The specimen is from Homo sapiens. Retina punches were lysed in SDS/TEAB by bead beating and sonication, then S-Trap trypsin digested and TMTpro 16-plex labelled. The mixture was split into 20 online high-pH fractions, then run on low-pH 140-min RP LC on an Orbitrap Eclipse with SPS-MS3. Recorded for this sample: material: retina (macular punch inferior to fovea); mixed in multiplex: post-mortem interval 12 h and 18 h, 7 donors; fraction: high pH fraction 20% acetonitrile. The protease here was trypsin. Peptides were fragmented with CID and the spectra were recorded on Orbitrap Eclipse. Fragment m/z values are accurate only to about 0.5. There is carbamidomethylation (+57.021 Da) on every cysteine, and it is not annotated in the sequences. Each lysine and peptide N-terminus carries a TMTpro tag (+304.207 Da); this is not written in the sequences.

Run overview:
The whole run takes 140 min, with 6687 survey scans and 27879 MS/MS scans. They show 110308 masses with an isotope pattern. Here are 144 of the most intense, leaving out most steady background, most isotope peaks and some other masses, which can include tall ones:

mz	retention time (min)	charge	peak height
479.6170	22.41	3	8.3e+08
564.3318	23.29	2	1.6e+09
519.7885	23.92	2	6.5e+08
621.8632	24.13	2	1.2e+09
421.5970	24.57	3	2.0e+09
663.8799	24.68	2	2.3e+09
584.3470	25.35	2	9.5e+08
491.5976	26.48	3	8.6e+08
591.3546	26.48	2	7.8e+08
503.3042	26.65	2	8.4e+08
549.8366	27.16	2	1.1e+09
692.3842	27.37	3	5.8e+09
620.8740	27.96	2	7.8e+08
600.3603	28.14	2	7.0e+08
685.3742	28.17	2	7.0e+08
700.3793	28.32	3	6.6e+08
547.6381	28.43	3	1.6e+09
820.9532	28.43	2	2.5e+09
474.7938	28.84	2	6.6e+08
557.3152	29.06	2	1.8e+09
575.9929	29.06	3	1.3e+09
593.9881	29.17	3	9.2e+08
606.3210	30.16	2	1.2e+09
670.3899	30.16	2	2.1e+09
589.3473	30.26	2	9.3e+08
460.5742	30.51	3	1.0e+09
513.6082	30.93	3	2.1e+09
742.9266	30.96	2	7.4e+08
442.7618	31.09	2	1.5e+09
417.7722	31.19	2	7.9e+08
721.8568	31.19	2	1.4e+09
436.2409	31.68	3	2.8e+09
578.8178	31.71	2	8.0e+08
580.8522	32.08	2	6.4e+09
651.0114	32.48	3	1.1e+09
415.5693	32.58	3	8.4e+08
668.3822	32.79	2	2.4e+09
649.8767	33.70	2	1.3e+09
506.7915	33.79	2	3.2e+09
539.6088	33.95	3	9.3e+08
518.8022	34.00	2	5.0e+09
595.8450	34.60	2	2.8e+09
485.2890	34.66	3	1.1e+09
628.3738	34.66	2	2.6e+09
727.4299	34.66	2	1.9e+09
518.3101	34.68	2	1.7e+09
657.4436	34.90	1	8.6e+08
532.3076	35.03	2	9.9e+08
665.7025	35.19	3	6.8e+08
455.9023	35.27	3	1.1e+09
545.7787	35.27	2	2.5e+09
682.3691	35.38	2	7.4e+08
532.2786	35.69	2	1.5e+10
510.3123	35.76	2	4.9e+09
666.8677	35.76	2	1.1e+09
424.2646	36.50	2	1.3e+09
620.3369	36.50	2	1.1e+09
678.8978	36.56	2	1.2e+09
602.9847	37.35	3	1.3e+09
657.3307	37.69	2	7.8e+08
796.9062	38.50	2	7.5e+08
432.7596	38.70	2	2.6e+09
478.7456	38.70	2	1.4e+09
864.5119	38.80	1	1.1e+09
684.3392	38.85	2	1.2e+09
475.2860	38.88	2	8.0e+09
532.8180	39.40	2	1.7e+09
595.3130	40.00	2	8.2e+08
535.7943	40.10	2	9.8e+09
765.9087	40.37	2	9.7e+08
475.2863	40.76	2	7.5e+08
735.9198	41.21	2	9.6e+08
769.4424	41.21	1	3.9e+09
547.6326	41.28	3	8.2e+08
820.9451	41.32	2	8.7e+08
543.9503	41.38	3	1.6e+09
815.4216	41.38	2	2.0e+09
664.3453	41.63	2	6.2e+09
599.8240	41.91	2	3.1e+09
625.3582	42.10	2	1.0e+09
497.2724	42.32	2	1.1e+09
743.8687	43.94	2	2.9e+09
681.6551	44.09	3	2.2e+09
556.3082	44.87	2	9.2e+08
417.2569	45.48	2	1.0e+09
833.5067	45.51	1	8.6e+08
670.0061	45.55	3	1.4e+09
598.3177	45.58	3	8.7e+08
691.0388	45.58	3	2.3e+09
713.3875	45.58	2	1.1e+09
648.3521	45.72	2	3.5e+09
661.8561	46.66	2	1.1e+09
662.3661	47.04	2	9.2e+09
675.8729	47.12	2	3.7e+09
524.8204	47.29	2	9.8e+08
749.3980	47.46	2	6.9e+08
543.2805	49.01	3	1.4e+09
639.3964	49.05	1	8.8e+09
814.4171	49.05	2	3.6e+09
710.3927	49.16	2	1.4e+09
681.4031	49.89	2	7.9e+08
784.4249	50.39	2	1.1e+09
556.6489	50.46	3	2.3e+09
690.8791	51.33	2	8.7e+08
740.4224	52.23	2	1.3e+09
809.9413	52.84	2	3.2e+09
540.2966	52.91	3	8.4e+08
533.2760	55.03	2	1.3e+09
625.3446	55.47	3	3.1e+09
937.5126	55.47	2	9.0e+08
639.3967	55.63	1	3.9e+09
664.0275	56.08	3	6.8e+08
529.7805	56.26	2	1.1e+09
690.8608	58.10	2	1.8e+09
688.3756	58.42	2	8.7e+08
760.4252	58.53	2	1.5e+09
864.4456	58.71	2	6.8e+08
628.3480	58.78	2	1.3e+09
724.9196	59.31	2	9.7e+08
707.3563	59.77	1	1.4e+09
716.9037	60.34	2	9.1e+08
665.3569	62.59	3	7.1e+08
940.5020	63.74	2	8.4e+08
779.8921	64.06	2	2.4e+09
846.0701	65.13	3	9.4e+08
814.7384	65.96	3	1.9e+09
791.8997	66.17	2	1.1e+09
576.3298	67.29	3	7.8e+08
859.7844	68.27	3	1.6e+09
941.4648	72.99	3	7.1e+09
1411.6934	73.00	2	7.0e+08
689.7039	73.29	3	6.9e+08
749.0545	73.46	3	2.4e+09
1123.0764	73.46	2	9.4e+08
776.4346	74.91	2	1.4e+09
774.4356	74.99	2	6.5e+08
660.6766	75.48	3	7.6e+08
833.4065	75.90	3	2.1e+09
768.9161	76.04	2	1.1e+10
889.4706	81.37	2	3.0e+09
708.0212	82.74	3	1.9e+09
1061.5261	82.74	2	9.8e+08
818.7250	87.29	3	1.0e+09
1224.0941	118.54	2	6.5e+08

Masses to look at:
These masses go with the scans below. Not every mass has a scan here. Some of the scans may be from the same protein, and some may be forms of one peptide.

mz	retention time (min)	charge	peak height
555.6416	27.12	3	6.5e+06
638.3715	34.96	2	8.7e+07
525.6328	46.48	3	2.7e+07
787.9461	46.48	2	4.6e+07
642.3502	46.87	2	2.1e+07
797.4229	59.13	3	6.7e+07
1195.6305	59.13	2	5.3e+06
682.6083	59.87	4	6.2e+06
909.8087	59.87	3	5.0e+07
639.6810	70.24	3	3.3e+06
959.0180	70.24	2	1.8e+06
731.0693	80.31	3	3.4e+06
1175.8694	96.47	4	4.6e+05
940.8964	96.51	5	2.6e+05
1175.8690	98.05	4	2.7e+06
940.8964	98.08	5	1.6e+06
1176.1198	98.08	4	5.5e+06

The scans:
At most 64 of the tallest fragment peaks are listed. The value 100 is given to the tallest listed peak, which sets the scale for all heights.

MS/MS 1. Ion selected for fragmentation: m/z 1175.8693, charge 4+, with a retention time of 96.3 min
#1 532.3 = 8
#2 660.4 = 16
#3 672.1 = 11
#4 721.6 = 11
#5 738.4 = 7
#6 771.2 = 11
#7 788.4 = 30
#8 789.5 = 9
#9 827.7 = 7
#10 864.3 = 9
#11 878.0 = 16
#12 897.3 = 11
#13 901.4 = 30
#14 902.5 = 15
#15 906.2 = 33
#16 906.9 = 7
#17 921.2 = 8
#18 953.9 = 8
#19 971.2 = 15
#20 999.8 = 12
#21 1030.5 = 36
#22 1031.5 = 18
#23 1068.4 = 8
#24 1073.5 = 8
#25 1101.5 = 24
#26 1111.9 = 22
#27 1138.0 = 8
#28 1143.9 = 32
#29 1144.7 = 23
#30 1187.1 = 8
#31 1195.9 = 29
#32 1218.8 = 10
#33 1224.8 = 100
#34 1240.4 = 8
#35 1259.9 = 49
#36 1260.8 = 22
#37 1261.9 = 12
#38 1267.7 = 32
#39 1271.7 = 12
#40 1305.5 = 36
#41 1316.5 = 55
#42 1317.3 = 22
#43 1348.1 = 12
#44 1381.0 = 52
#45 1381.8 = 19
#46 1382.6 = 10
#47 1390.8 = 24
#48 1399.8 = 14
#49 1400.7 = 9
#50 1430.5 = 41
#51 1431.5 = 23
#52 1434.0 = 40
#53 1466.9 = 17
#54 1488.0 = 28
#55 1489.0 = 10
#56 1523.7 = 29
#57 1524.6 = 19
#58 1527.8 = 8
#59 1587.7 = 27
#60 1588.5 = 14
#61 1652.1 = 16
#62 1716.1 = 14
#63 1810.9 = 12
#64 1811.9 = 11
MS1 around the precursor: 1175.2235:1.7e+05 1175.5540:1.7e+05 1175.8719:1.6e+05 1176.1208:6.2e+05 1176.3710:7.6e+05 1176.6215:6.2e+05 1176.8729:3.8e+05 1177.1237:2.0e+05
Fragment matches: y(4) (532.3), y(5) +Q (660.4), y(6) +Q (788.4), y(7) +L (901.4), y(8) +E (1030.5), y(9) +L (1143.9), y(10) +Q (1271.7), y(11) +Q (1399.8), y(12) +Q (1527.8), y(14)^2 +AQ (864.3), y(16)^2 +VD (971.2), y(21)^2 (1240.4), b(9)^2 (672.1), b(10)^2 +V (721.6), b(12)^2 +VL (827.7), b(15)^2 +EQS (999.8), b(16)^2 +H (1068.4), b(17)^2 +S (1111.9), b(19)^2 +PA (1195.9), b(20)^2 +Q (1259.9), b(21)^2 +L (1316.5), b(22)^2 +E (1381.0), b(23)^2 +V (1430.5), b(24)^2 +D (1488.0), b(25)^2 +A (1523.7), b(26)^2 +Q (1587.7), y(6) M+1 (789.5), y(7) M+1 (902.5), y(8) M+1 (1031.5), y(9) M+1 (1144.7), y(11) M+1 (1400.7)
Best hit: QIQQLEAQVVVLEQSHSPAQLEVDAQQQQLELQQEVER
Confidence: 99%
Protein: Rootletin (CROCC, Q5TZA2)

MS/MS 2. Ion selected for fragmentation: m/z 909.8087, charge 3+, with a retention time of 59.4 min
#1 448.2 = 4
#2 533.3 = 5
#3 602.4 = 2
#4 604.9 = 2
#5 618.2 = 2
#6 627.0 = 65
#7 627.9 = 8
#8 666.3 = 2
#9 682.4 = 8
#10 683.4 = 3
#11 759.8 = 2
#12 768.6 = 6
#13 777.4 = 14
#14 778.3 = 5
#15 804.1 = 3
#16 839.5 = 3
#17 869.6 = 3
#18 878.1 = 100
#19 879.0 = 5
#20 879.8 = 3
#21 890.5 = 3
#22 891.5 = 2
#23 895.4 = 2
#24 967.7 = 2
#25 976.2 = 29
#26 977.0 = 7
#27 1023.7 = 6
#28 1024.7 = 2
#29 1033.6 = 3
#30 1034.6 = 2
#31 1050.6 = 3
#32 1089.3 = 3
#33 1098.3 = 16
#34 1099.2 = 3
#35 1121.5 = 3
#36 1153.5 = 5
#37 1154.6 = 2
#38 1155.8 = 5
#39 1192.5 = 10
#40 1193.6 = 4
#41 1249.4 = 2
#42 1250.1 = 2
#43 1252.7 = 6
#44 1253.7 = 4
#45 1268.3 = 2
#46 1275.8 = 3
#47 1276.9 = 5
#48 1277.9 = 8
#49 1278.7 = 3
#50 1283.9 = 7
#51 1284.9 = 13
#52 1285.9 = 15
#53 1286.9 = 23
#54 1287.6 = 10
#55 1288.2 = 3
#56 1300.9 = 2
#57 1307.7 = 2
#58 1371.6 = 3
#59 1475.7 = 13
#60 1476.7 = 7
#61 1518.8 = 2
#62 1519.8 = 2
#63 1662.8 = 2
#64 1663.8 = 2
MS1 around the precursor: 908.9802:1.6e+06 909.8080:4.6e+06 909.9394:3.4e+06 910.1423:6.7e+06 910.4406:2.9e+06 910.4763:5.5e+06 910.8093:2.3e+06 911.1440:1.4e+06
Fragment matches: y(6) (682.4), y(12) (1252.7), y(12)^2 (627.0), y(15)^2 +PAN[+0.9840] (768.6), y(16)^2 +A (804.1), y(17)^2 +A (839.5), y(19)^2 +LC (976.2), y(20)^2 +D (1033.6), y(21)^2 +E (1098.3), y(22)^2 +D (1155.8), b(2) +LD (533.3), b(4) +ED (777.4), b(5) +L (890.5), b(6) +C (1050.6), b(7) +A (1121.5), b(8) +A (1192.5), b(11) +PAN[+0.9840] (1475.7), b(17)^2 (1023.7), y(6) M+1 (683.4), b(4) M+1 (778.3), b(5) M+1 (891.5), b(8) M+1 (1193.6), y(12) M+1 (1253.7), b(11) M+1 (1476.7)
Best hit: LDEDLCAAPAN[+0.9840]GGNVSRPPVTLR
Confidence: 90%
Protein: Poly(rC)-binding protein 4 (PCBP4, P57723)

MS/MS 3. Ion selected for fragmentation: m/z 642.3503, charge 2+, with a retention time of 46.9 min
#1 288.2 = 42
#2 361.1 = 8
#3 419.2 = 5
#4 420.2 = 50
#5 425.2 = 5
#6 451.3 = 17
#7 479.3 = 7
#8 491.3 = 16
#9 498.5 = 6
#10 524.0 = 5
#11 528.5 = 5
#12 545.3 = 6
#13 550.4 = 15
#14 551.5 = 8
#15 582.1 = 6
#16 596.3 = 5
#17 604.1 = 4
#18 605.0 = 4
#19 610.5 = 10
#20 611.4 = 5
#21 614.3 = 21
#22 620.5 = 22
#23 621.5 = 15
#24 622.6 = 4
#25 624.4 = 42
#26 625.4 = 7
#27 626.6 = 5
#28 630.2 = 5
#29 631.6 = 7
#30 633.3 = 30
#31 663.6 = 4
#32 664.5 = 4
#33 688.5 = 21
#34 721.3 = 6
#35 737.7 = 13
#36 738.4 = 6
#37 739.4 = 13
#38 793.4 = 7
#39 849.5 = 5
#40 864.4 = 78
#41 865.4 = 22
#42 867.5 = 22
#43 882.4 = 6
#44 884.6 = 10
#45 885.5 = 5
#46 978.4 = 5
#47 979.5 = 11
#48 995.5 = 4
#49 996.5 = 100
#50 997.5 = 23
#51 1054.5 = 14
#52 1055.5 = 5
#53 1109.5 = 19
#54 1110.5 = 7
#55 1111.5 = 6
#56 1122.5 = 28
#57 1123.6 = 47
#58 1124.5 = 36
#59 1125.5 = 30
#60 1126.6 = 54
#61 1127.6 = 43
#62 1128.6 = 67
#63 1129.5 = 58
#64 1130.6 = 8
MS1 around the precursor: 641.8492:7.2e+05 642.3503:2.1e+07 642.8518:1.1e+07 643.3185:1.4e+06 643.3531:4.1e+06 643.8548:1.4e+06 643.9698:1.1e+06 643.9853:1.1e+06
Fragment matches: y(2) +LR (288.2), y(4) +QE (545.3), y(6) +FT (793.4), y(7) +A (864.4), b(1) +D (420.2), b(2) +A (491.3), b(4) +FT (739.4), b(5) +Q (867.5), b(6) +E (996.5), b(7) +L (1109.5), b(4)-H2O (721.3), b(5)-H2O (849.5), b(6)-H2O (978.4), b(6)-NH3 (979.5), a(3) (610.5), parent-H2O^2 (633.3), y(7) M+1 (865.4), b(6) M+1 (997.5), b(7) M+1 (1110.5)
Best hit: DAFTQELR
Confidence: 99%
Protein: Protein NCBP2AS2 (NCBP2AS2, Q69YL0)

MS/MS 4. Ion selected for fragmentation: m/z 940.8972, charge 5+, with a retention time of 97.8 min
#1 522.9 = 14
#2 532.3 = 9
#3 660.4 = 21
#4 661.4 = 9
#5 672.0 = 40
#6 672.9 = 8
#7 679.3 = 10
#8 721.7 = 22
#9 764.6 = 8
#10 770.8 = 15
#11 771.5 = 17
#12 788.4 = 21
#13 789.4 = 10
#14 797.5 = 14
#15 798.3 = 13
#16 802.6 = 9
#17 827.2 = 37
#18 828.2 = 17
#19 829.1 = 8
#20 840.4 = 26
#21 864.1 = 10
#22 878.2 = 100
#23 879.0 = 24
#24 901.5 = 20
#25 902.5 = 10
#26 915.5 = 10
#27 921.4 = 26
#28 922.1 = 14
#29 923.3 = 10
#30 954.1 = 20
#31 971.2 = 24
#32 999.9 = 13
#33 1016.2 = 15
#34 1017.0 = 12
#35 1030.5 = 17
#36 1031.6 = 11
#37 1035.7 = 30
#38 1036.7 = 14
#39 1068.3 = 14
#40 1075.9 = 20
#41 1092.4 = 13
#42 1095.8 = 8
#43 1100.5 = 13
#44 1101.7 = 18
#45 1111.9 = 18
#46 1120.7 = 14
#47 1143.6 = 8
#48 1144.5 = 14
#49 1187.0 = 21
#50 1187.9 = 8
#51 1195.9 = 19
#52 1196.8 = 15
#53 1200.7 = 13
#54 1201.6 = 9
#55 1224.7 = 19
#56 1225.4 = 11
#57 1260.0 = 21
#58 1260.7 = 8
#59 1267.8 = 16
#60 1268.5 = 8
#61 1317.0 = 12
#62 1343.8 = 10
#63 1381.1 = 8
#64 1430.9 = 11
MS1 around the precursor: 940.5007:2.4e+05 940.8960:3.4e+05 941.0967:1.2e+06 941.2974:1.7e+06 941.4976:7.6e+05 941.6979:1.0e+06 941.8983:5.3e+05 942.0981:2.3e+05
The same neutral mass as scan 1, at another charge, but 2 min later. The peaks in common include that scan's y(4), y(5), y(6), y(7), y(8), y(9), y(14)^2 and y(16)^2.
Fragment matches: y(4) (532.3), y(5) +Q (660.4), y(6) +Q (788.4), y(7) +L (901.5), y(8) +E (1030.5), y(9) +L (1143.6), y(12)^2 +QQQ (764.6), y(14)^2 +AQ (864.1), y(16)^2 +VD (971.2), y(17)^2 +E (1035.7), b(4) (802.6), b(5) +L (915.5), b(9)^2 (672.0), b(16)^2 (1068.3), b(17)^2 +S (1111.9), b(19)^2 +PA (1195.9), b(20)^2 +Q (1260.0), b(22)^2 +LE (1381.1), y(5) M+1 (661.4), y(6) M+1 (789.4), y(7) M+1 (902.5), y(8) M+1 (1031.6)
Best hit: QIQQLEAQVVVLEQSHSPAQLEVDAQQQQLELQQEVER
Confidence: 99%
Protein: Rootletin (CROCC, Q5TZA2)

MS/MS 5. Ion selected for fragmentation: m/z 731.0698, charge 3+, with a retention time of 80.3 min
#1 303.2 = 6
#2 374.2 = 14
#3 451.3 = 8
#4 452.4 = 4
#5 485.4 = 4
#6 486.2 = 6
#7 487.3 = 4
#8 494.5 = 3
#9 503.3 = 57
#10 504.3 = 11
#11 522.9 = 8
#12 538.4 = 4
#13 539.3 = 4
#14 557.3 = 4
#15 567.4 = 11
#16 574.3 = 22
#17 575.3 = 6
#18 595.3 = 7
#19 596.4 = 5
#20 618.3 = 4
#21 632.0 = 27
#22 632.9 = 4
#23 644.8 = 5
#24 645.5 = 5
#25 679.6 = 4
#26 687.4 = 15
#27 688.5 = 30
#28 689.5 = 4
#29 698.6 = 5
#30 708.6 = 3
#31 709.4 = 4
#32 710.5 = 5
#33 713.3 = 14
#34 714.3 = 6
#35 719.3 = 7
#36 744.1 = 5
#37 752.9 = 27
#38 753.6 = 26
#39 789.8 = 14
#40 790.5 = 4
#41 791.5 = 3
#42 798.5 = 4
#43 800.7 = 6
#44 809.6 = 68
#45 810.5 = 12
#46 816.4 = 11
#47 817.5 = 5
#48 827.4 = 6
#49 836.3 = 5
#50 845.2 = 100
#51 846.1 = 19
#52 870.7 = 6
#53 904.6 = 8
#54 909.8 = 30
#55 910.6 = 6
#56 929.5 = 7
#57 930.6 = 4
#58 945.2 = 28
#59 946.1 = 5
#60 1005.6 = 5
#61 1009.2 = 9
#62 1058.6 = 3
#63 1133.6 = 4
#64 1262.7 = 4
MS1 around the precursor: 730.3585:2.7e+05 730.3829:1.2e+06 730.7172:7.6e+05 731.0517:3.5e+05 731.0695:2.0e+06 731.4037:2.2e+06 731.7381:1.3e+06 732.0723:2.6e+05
Fragment matches: y(2) +QR (303.2), y(3) +A (374.2), y(4) +E (503.3), y(5) +A (574.3), y(6) +L (687.4), y(7) +E (816.4), y(8) +L (929.5), y(9) +E (1058.6), b(5) (904.6), b(6) +T (1005.6), b(8) +GA (1133.6), b(8)^2 (567.4), b(9) +E (1262.7), b(9)^2 (632.0), b(10)^2 +L (688.5), b(11)^2 +E (752.9), b(12)^2 +L (809.6), b(13)^2 +A (845.2), b(14)^2 +E (909.8), b(15)^2 +A (945.2), b(16)^2 +Q (1009.2), y(4)-NH3 (486.2), y(5)-NH3 (557.3), y(4) M+1 (504.3), y(5) M+1 (575.3), y(7) M+1 (817.5), y(8) M+1 (930.6)
Best hit: LDR[+0.9840]TLTGAELELAEAQR
Confidence: 90%
Protein: Rootletin (CROCC, Q5TZA2)

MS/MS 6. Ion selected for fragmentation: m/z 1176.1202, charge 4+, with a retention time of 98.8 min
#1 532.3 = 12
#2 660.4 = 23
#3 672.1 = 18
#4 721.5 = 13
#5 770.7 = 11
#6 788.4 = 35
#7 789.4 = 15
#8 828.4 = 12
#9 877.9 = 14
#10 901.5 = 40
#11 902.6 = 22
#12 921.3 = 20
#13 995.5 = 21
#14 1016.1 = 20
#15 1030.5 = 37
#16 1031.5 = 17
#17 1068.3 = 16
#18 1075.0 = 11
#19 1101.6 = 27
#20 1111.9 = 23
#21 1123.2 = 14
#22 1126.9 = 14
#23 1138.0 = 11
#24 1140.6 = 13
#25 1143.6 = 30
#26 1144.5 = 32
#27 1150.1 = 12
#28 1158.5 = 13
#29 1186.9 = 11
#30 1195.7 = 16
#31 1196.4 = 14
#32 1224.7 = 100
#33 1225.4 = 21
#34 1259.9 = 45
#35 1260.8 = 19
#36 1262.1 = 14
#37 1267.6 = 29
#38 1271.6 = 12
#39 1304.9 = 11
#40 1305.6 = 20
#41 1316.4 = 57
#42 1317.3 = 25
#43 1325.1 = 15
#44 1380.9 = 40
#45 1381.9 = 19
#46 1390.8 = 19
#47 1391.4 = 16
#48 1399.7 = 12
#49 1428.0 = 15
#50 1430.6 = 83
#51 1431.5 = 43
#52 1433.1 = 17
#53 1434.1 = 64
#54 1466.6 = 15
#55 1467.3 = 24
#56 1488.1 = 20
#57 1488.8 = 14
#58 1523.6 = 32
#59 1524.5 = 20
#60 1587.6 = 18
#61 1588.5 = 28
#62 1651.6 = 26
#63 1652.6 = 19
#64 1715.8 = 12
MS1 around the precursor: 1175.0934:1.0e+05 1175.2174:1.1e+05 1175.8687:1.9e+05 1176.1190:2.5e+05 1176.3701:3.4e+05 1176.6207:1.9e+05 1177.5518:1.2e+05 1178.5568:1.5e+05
Fragment matches: y(4) (532.3), y(5) +Q (660.4), y(6) +Q (788.4), y(7) +L (901.5), y(8) +E (1030.5), y(9) +L (1143.6), y(10) +Q (1271.6), y(11) +Q (1399.7), y(13)^2 +QQ (828.4), b(16)^2 (1068.3), b(17)^2 +S (1111.9), b(19)^2 +PA (1195.7), b(20)^2 +Q (1259.9), b(21)^2 +L (1316.4), b(22)^2 +E (1380.9), b(23)^2 +V (1430.6), b(24)^2 +D (1488.1), b(25)^2 +A (1523.6), b(26)^2 +Q (1587.6), b(27)^2 +Q (1651.6), y(6) M+1 (789.4), y(7) M+1 (902.6), y(8) M+1 (1031.5)
Best hit: QIQQLEAQVVVLEQSHSPAQLEVDAQQQQLELQQEVER at M+1
Confidence: 90%
Protein: Rootletin (CROCC, Q5TZA2)

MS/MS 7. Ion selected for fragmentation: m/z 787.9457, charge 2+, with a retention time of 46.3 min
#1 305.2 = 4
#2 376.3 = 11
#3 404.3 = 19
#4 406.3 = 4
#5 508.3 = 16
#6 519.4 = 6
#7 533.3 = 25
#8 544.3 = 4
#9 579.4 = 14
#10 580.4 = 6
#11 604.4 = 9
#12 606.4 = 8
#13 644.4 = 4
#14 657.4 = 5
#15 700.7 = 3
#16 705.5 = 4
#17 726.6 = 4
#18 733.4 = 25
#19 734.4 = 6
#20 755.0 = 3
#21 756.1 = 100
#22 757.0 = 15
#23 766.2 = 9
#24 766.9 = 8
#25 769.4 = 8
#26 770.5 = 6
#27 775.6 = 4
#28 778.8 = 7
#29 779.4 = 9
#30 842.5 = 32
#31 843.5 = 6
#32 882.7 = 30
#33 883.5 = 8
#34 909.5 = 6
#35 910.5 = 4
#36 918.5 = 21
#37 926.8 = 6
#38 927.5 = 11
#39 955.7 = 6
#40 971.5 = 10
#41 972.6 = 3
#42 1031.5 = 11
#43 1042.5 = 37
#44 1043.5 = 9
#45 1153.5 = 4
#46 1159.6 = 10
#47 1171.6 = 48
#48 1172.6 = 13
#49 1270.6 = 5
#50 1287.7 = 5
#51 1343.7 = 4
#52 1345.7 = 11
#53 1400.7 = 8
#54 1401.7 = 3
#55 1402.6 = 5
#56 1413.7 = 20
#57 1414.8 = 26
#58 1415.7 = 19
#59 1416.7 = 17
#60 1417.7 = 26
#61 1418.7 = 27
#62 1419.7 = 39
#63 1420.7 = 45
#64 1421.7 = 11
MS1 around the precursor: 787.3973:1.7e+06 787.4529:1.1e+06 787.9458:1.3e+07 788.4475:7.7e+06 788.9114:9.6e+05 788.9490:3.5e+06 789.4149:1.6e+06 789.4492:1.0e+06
Fragment matches: y(4) (544.3), y(5) +L (657.4), y(7) +GQ (842.5), y(8) +E (971.5), y(9) +A (1042.5), y(10) +E (1171.6), b(1) +V (404.3), b(2) +E (533.3), b(3) +A (604.4), b(4) +E (733.4), b(6) +GQ (918.5), b(7) +L (1031.5), b(8) +Q (1159.6), b(9) +Q (1287.7), b(10) +L (1400.7), y(10)-H2O (1153.5), b(9)-NH3 (1270.6), a(1) (376.3), a(4) (705.5), b(4) M+1 (734.4), y(7) M+1 (843.5), y(8) M+1 (972.6), y(9) M+1 (1043.5), y(10) M+1 (1172.6), b(10) M+1 (1401.7)
Best hit: VEAEGQLQQLR
Confidence: 99%
Protein: Rootletin (CROCC, Q5TZA2)

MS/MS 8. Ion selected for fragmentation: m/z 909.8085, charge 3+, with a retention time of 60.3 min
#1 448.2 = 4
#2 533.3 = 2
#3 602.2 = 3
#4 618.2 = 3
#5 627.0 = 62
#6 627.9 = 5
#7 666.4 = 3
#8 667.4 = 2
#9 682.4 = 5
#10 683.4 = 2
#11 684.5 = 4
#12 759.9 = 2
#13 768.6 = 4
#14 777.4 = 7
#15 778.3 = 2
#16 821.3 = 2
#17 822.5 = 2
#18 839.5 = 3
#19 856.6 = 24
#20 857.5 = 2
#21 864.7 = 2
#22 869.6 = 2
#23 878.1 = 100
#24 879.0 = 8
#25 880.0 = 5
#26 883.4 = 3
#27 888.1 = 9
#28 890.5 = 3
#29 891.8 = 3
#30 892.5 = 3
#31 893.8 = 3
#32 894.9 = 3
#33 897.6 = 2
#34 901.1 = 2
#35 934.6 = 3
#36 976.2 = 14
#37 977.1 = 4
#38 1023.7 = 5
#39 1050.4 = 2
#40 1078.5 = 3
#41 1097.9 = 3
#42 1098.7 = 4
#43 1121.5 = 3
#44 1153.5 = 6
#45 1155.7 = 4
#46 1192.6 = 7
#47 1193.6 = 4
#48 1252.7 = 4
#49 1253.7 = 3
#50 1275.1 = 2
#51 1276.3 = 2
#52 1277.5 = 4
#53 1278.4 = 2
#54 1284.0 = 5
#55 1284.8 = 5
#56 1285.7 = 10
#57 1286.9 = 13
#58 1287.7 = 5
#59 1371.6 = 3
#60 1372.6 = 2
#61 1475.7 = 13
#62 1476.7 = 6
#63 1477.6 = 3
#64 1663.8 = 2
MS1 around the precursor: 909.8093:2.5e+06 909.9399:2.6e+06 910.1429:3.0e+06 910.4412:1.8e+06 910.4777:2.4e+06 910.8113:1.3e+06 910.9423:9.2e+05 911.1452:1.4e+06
Same precursor as scan 2. Shared peaks include scan 2's b(17)^2, y(6), y(12), y(12)^2, y(15)^2, y(17)^2, y(19)^2 and y(22)^2.
Fragment matches: y(6) (682.4), y(12) (1252.7), y(12)^2 (627.0), y(13)^2 +N[+0.9840] (684.5), y(15)^2 +PA (768.6), y(17)^2 +AA (839.5), y(19)^2 +LC (976.2), y(22)^2 +DED (1155.7), b(2) +LD (533.3), b(4) +ED (777.4), b(5) +L (890.5), b(6) +C (1050.4), b(7) +A (1121.5), b(8) +A (1192.6), b(11) +PAN[+0.9840] (1475.7), b(17)^2 (1023.7), y(6) M+1 (683.4), b(4) M+1 (778.3), b(8) M+1 (1193.6), y(12) M+1 (1253.7), b(11) M+1 (1476.7)
Best hit: LDEDLCAAPAN[+0.9840]GGNVSRPPVTLR
Confidence: 98%
Protein: Poly(rC)-binding protein 4 (PCBP4, P57723)

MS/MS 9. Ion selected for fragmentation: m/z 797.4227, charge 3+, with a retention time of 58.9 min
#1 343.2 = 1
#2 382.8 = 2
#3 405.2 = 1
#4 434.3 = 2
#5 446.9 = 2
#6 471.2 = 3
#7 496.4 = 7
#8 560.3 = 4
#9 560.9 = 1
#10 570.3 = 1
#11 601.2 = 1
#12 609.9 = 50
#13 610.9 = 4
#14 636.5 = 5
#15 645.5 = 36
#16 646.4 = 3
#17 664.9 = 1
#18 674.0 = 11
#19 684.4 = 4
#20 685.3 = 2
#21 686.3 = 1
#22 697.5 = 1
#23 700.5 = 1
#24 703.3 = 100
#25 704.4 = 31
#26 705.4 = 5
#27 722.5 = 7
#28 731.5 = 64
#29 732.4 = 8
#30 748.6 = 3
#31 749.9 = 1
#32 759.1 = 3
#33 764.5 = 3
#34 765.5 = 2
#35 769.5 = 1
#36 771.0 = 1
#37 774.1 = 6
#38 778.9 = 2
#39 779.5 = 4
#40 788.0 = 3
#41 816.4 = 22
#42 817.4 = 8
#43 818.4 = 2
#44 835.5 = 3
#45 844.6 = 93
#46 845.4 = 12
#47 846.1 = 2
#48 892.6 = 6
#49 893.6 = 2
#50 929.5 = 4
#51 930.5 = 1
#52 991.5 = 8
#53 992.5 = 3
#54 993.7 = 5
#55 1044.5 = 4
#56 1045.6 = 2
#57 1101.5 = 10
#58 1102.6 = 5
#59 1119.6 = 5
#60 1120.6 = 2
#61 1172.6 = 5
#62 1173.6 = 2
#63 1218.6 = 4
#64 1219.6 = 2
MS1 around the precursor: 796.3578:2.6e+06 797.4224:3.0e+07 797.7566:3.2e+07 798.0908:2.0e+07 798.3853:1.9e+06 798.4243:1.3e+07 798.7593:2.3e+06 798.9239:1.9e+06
Fragment matches: y(6) (703.3), y(7) +L (816.4), y(8) +L (929.5), y(9) +D (1044.5), y(10) +G (1101.5), y(11) +A (1172.6), b(1) +E (434.3), b(5) (764.5), b(6) +Q (892.6), b(7) +V (991.5), b(8) +Q (1119.6), b(9) +V (1218.6), b(9)^2 (609.9), b(10)^2 +A (645.5), b(11)^2 +G (674.0), b(12)^2 +D (731.5), b(13)^2 +L (788.0), b(14)^2 +L (844.6), b(17)^2 +PNS (993.7), b(12)-H2O^2 (722.5), b(14)-H2O^2 (835.5), y(6) M+1 (704.4), b(5) M+1 (765.5), y(7) M+1 (817.4), b(6) M+1 (893.6), y(8) M+1 (930.5), b(7) M+1 (992.5), y(9) M+1 (1045.6), b(8) M+1 (1120.6), y(11) M+1 (1173.6), b(9) M+1 (1219.6)
Best hit: ETTGAQVQVAGDLLPNSTER
Confidence: 99%
Protein: Poly(rC)-binding protein 4 (PCBP4, P57723)

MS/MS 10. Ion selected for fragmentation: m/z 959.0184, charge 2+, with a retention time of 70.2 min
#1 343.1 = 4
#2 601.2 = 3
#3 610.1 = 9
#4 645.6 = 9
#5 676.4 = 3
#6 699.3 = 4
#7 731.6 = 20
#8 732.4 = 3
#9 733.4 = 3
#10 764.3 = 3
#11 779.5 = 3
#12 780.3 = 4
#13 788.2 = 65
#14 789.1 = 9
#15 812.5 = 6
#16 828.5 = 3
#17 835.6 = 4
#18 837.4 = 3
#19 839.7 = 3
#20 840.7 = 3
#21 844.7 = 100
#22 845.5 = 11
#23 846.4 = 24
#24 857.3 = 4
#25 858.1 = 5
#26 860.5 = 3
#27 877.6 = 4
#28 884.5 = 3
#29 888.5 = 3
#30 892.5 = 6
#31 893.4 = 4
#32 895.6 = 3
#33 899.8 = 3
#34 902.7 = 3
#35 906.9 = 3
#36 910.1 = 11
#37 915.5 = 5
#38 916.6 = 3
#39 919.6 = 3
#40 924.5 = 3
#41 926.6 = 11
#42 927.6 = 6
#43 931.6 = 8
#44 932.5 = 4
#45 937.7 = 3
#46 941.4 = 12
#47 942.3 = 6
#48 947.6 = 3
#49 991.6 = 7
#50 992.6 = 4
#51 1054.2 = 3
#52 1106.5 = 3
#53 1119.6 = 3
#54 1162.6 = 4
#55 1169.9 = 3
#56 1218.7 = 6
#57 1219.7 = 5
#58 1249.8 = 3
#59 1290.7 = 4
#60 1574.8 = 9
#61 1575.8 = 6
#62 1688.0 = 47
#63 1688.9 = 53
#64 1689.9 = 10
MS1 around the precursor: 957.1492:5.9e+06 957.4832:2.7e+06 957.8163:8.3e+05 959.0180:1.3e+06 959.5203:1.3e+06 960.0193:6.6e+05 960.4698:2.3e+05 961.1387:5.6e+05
Relative to scan 9, this peptide measures about 473.22 Da lighter. The peaks in common include scan 9's b(5), b(6), b(7), b(8) and b(9). Shifted by that mass: scan 9's y(7) to 343.1 (y(3) here), y(11) to 699.3 (y(7) here).
Fragment matches: y(3) +LPN (343.1), y(7) (699.3), y(9) +QV (926.6), b(5) (764.3), b(6) +Q (892.5), b(7) +V (991.6), b(8) +Q (1119.6), b(9) +V (1218.7), b(13) (1574.8), b(14) +L (1688.0), b(4)-NH3 (676.4), b(6) M+1 (893.4), y(9) M+1 (927.6), b(7) M+1 (992.6), b(9) M+1 (1219.7), b(13) M+1 (1575.8), b(14) M+1 (1688.9)
Best hit: ETTGAQVQVAGDLLPN
Confidence: 90%
Protein: Poly(rC)-binding protein 4 (PCBP4, P57723)

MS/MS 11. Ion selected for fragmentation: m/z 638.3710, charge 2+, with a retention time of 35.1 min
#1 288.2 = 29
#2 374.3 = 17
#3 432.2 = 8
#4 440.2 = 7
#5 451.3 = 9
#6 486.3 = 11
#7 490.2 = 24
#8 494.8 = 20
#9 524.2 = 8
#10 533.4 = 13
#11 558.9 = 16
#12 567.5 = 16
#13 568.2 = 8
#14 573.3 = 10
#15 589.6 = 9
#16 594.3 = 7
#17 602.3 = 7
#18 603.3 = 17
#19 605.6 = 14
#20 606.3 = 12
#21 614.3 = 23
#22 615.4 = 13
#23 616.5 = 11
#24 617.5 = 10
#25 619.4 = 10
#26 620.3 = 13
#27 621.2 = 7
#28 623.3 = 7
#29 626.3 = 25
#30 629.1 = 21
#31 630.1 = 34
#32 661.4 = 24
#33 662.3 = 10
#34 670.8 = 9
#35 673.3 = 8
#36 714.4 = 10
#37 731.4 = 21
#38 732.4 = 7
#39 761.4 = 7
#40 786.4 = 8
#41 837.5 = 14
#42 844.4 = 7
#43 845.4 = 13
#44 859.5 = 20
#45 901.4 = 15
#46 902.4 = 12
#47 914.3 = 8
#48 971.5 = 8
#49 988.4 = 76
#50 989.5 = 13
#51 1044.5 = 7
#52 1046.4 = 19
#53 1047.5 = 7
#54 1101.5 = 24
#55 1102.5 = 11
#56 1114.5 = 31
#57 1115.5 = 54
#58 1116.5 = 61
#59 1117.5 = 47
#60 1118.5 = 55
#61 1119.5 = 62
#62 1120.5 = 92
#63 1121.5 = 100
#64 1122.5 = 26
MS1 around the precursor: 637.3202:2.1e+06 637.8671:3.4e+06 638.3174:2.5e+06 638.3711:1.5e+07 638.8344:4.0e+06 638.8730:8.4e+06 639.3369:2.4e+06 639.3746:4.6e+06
Fragment matches: y(2) +LR (288.2), y(5) +QQE (673.3), y(6) +L (786.4), y(7) +Q (914.3), b(2) +GQ (490.2), b(3) +L (603.3), b(4) +Q (731.4), b(5) +Q (859.5), b(6) +E (988.4), b(7) +L (1101.5), b(4)-NH3 (714.4), b(6)-NH3 (971.5), parent-H2O^2 (629.1), b(4) M+1 (732.4), b(6) M+1 (989.5), b(7) M+1 (1102.5)
Best hit: GQLQQELR
Confidence: 99%
Protein: Rootletin (CROCC, Q5TZA2)

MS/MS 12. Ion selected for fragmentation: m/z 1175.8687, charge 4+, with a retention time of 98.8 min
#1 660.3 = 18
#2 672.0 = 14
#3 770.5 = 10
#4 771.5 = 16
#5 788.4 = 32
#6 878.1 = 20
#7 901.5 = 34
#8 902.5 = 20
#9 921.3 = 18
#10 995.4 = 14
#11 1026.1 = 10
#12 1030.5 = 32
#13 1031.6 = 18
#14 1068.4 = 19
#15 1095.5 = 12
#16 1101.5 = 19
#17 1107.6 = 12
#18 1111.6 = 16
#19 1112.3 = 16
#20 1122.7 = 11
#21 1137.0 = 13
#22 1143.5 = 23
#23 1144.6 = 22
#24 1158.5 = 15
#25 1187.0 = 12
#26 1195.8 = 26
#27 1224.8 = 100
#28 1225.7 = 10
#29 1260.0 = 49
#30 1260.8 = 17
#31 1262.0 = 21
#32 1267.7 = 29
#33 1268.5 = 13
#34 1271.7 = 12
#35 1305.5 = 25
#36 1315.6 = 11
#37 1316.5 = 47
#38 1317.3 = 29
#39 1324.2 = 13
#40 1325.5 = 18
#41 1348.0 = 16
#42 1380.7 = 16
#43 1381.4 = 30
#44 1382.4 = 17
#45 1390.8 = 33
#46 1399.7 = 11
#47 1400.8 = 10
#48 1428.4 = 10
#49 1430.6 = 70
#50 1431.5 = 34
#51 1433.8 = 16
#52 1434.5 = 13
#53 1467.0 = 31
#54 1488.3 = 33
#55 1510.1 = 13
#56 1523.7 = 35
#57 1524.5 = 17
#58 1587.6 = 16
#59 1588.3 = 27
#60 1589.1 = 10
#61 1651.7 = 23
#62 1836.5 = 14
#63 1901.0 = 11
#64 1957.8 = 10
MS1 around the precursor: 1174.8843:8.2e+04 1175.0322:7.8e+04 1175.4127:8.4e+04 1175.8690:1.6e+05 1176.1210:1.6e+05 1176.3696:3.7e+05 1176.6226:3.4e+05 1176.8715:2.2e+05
The same precursor as scan 1, but 3 min later. Recurring here: that scan's b(26)^2, y(5), y(6), y(7), y(8), y(9), y(10) and y(11).
Fragment matches: y(5) (660.3), y(6) +Q (788.4), y(7) +L (901.5), y(8) +E (1030.5), y(9) +L (1143.5), y(10) +Q (1271.7), y(11) +Q (1399.7), b(16)^2 (1068.4), b(17)^2 +S (1111.6), b(19)^2 +PA (1195.8), b(20)^2 +Q (1260.0), b(21)^2 +L (1316.5), b(22)^2 +E (1380.7), b(23)^2 +V (1430.6), b(25)^2 +DA (1523.7), b(26)^2 +Q (1587.6), b(27)^2 +Q (1651.7), y(7) M+1 (902.5), y(8) M+1 (1031.6), y(11) M+1 (1400.8)
Best hit: QIQQLEAQVVVLEQSHSPAQLEVDAQQQQLELQQEVER
Confidence: 90%
Protein: Rootletin (CROCC, Q5TZA2)

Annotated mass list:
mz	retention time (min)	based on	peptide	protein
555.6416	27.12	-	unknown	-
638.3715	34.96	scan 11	GQLQQELR	CROCC
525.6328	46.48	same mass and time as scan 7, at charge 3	VEAEGQLQQLR	CROCC
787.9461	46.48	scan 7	VEAEGQLQQLR	CROCC
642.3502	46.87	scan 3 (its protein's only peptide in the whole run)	DAFTQELR	NCBP2AS2 (rests on one peptide)
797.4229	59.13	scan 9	ETTGAQVQVAGDLLPNSTER	PCBP4
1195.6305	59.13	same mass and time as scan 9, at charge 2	ETTGAQVQVAGDLLPNSTER	PCBP4
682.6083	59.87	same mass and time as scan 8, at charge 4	LDEDLCAAPAN[+0.9840]GGNVSRPPVTLR	PCBP4
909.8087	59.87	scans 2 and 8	LDEDLCAAPAN[+0.9840]GGNVSRPPVTLR	PCBP4
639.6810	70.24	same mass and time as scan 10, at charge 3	ETTGAQVQVAGDLLPN	PCBP4
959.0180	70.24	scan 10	ETTGAQVQVAGDLLPN	PCBP4
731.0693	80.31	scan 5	LDR[+0.9840]TLTGAELELAEAQR	CROCC
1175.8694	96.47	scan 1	QIQQLEAQVVVLEQSHSPAQLEVDAQQQQLELQQEVER	CROCC
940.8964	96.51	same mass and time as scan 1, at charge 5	QIQQLEAQVVVLEQSHSPAQLEVDAQQQQLELQQEVER	CROCC
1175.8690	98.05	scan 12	QIQQLEAQVVVLEQSHSPAQLEVDAQQQQLELQQEVER	CROCC
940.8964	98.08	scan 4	QIQQLEAQVVVLEQSHSPAQLEVDAQQQQLELQQEVER	CROCC
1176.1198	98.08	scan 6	QIQQLEAQVVVLEQSHSPAQLEVDAQQQQLELQQEVER at M+1	CROCC

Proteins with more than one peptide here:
- Scans 1, 4, 5, 6, 7, 11 and 12: 4 peptides of Rootletin (CROCC, Q5TZA2). These scans cover residues 1806-1816, 1906-1960 and 1995-2002 of its 2017 residues.
- Scans 2, 8, 9 and 10: 3 peptides of Poly(rC)-binding protein 4 (PCBP4, P57723). These scans cover residues 83-105 and 129-148 of its 403 residues.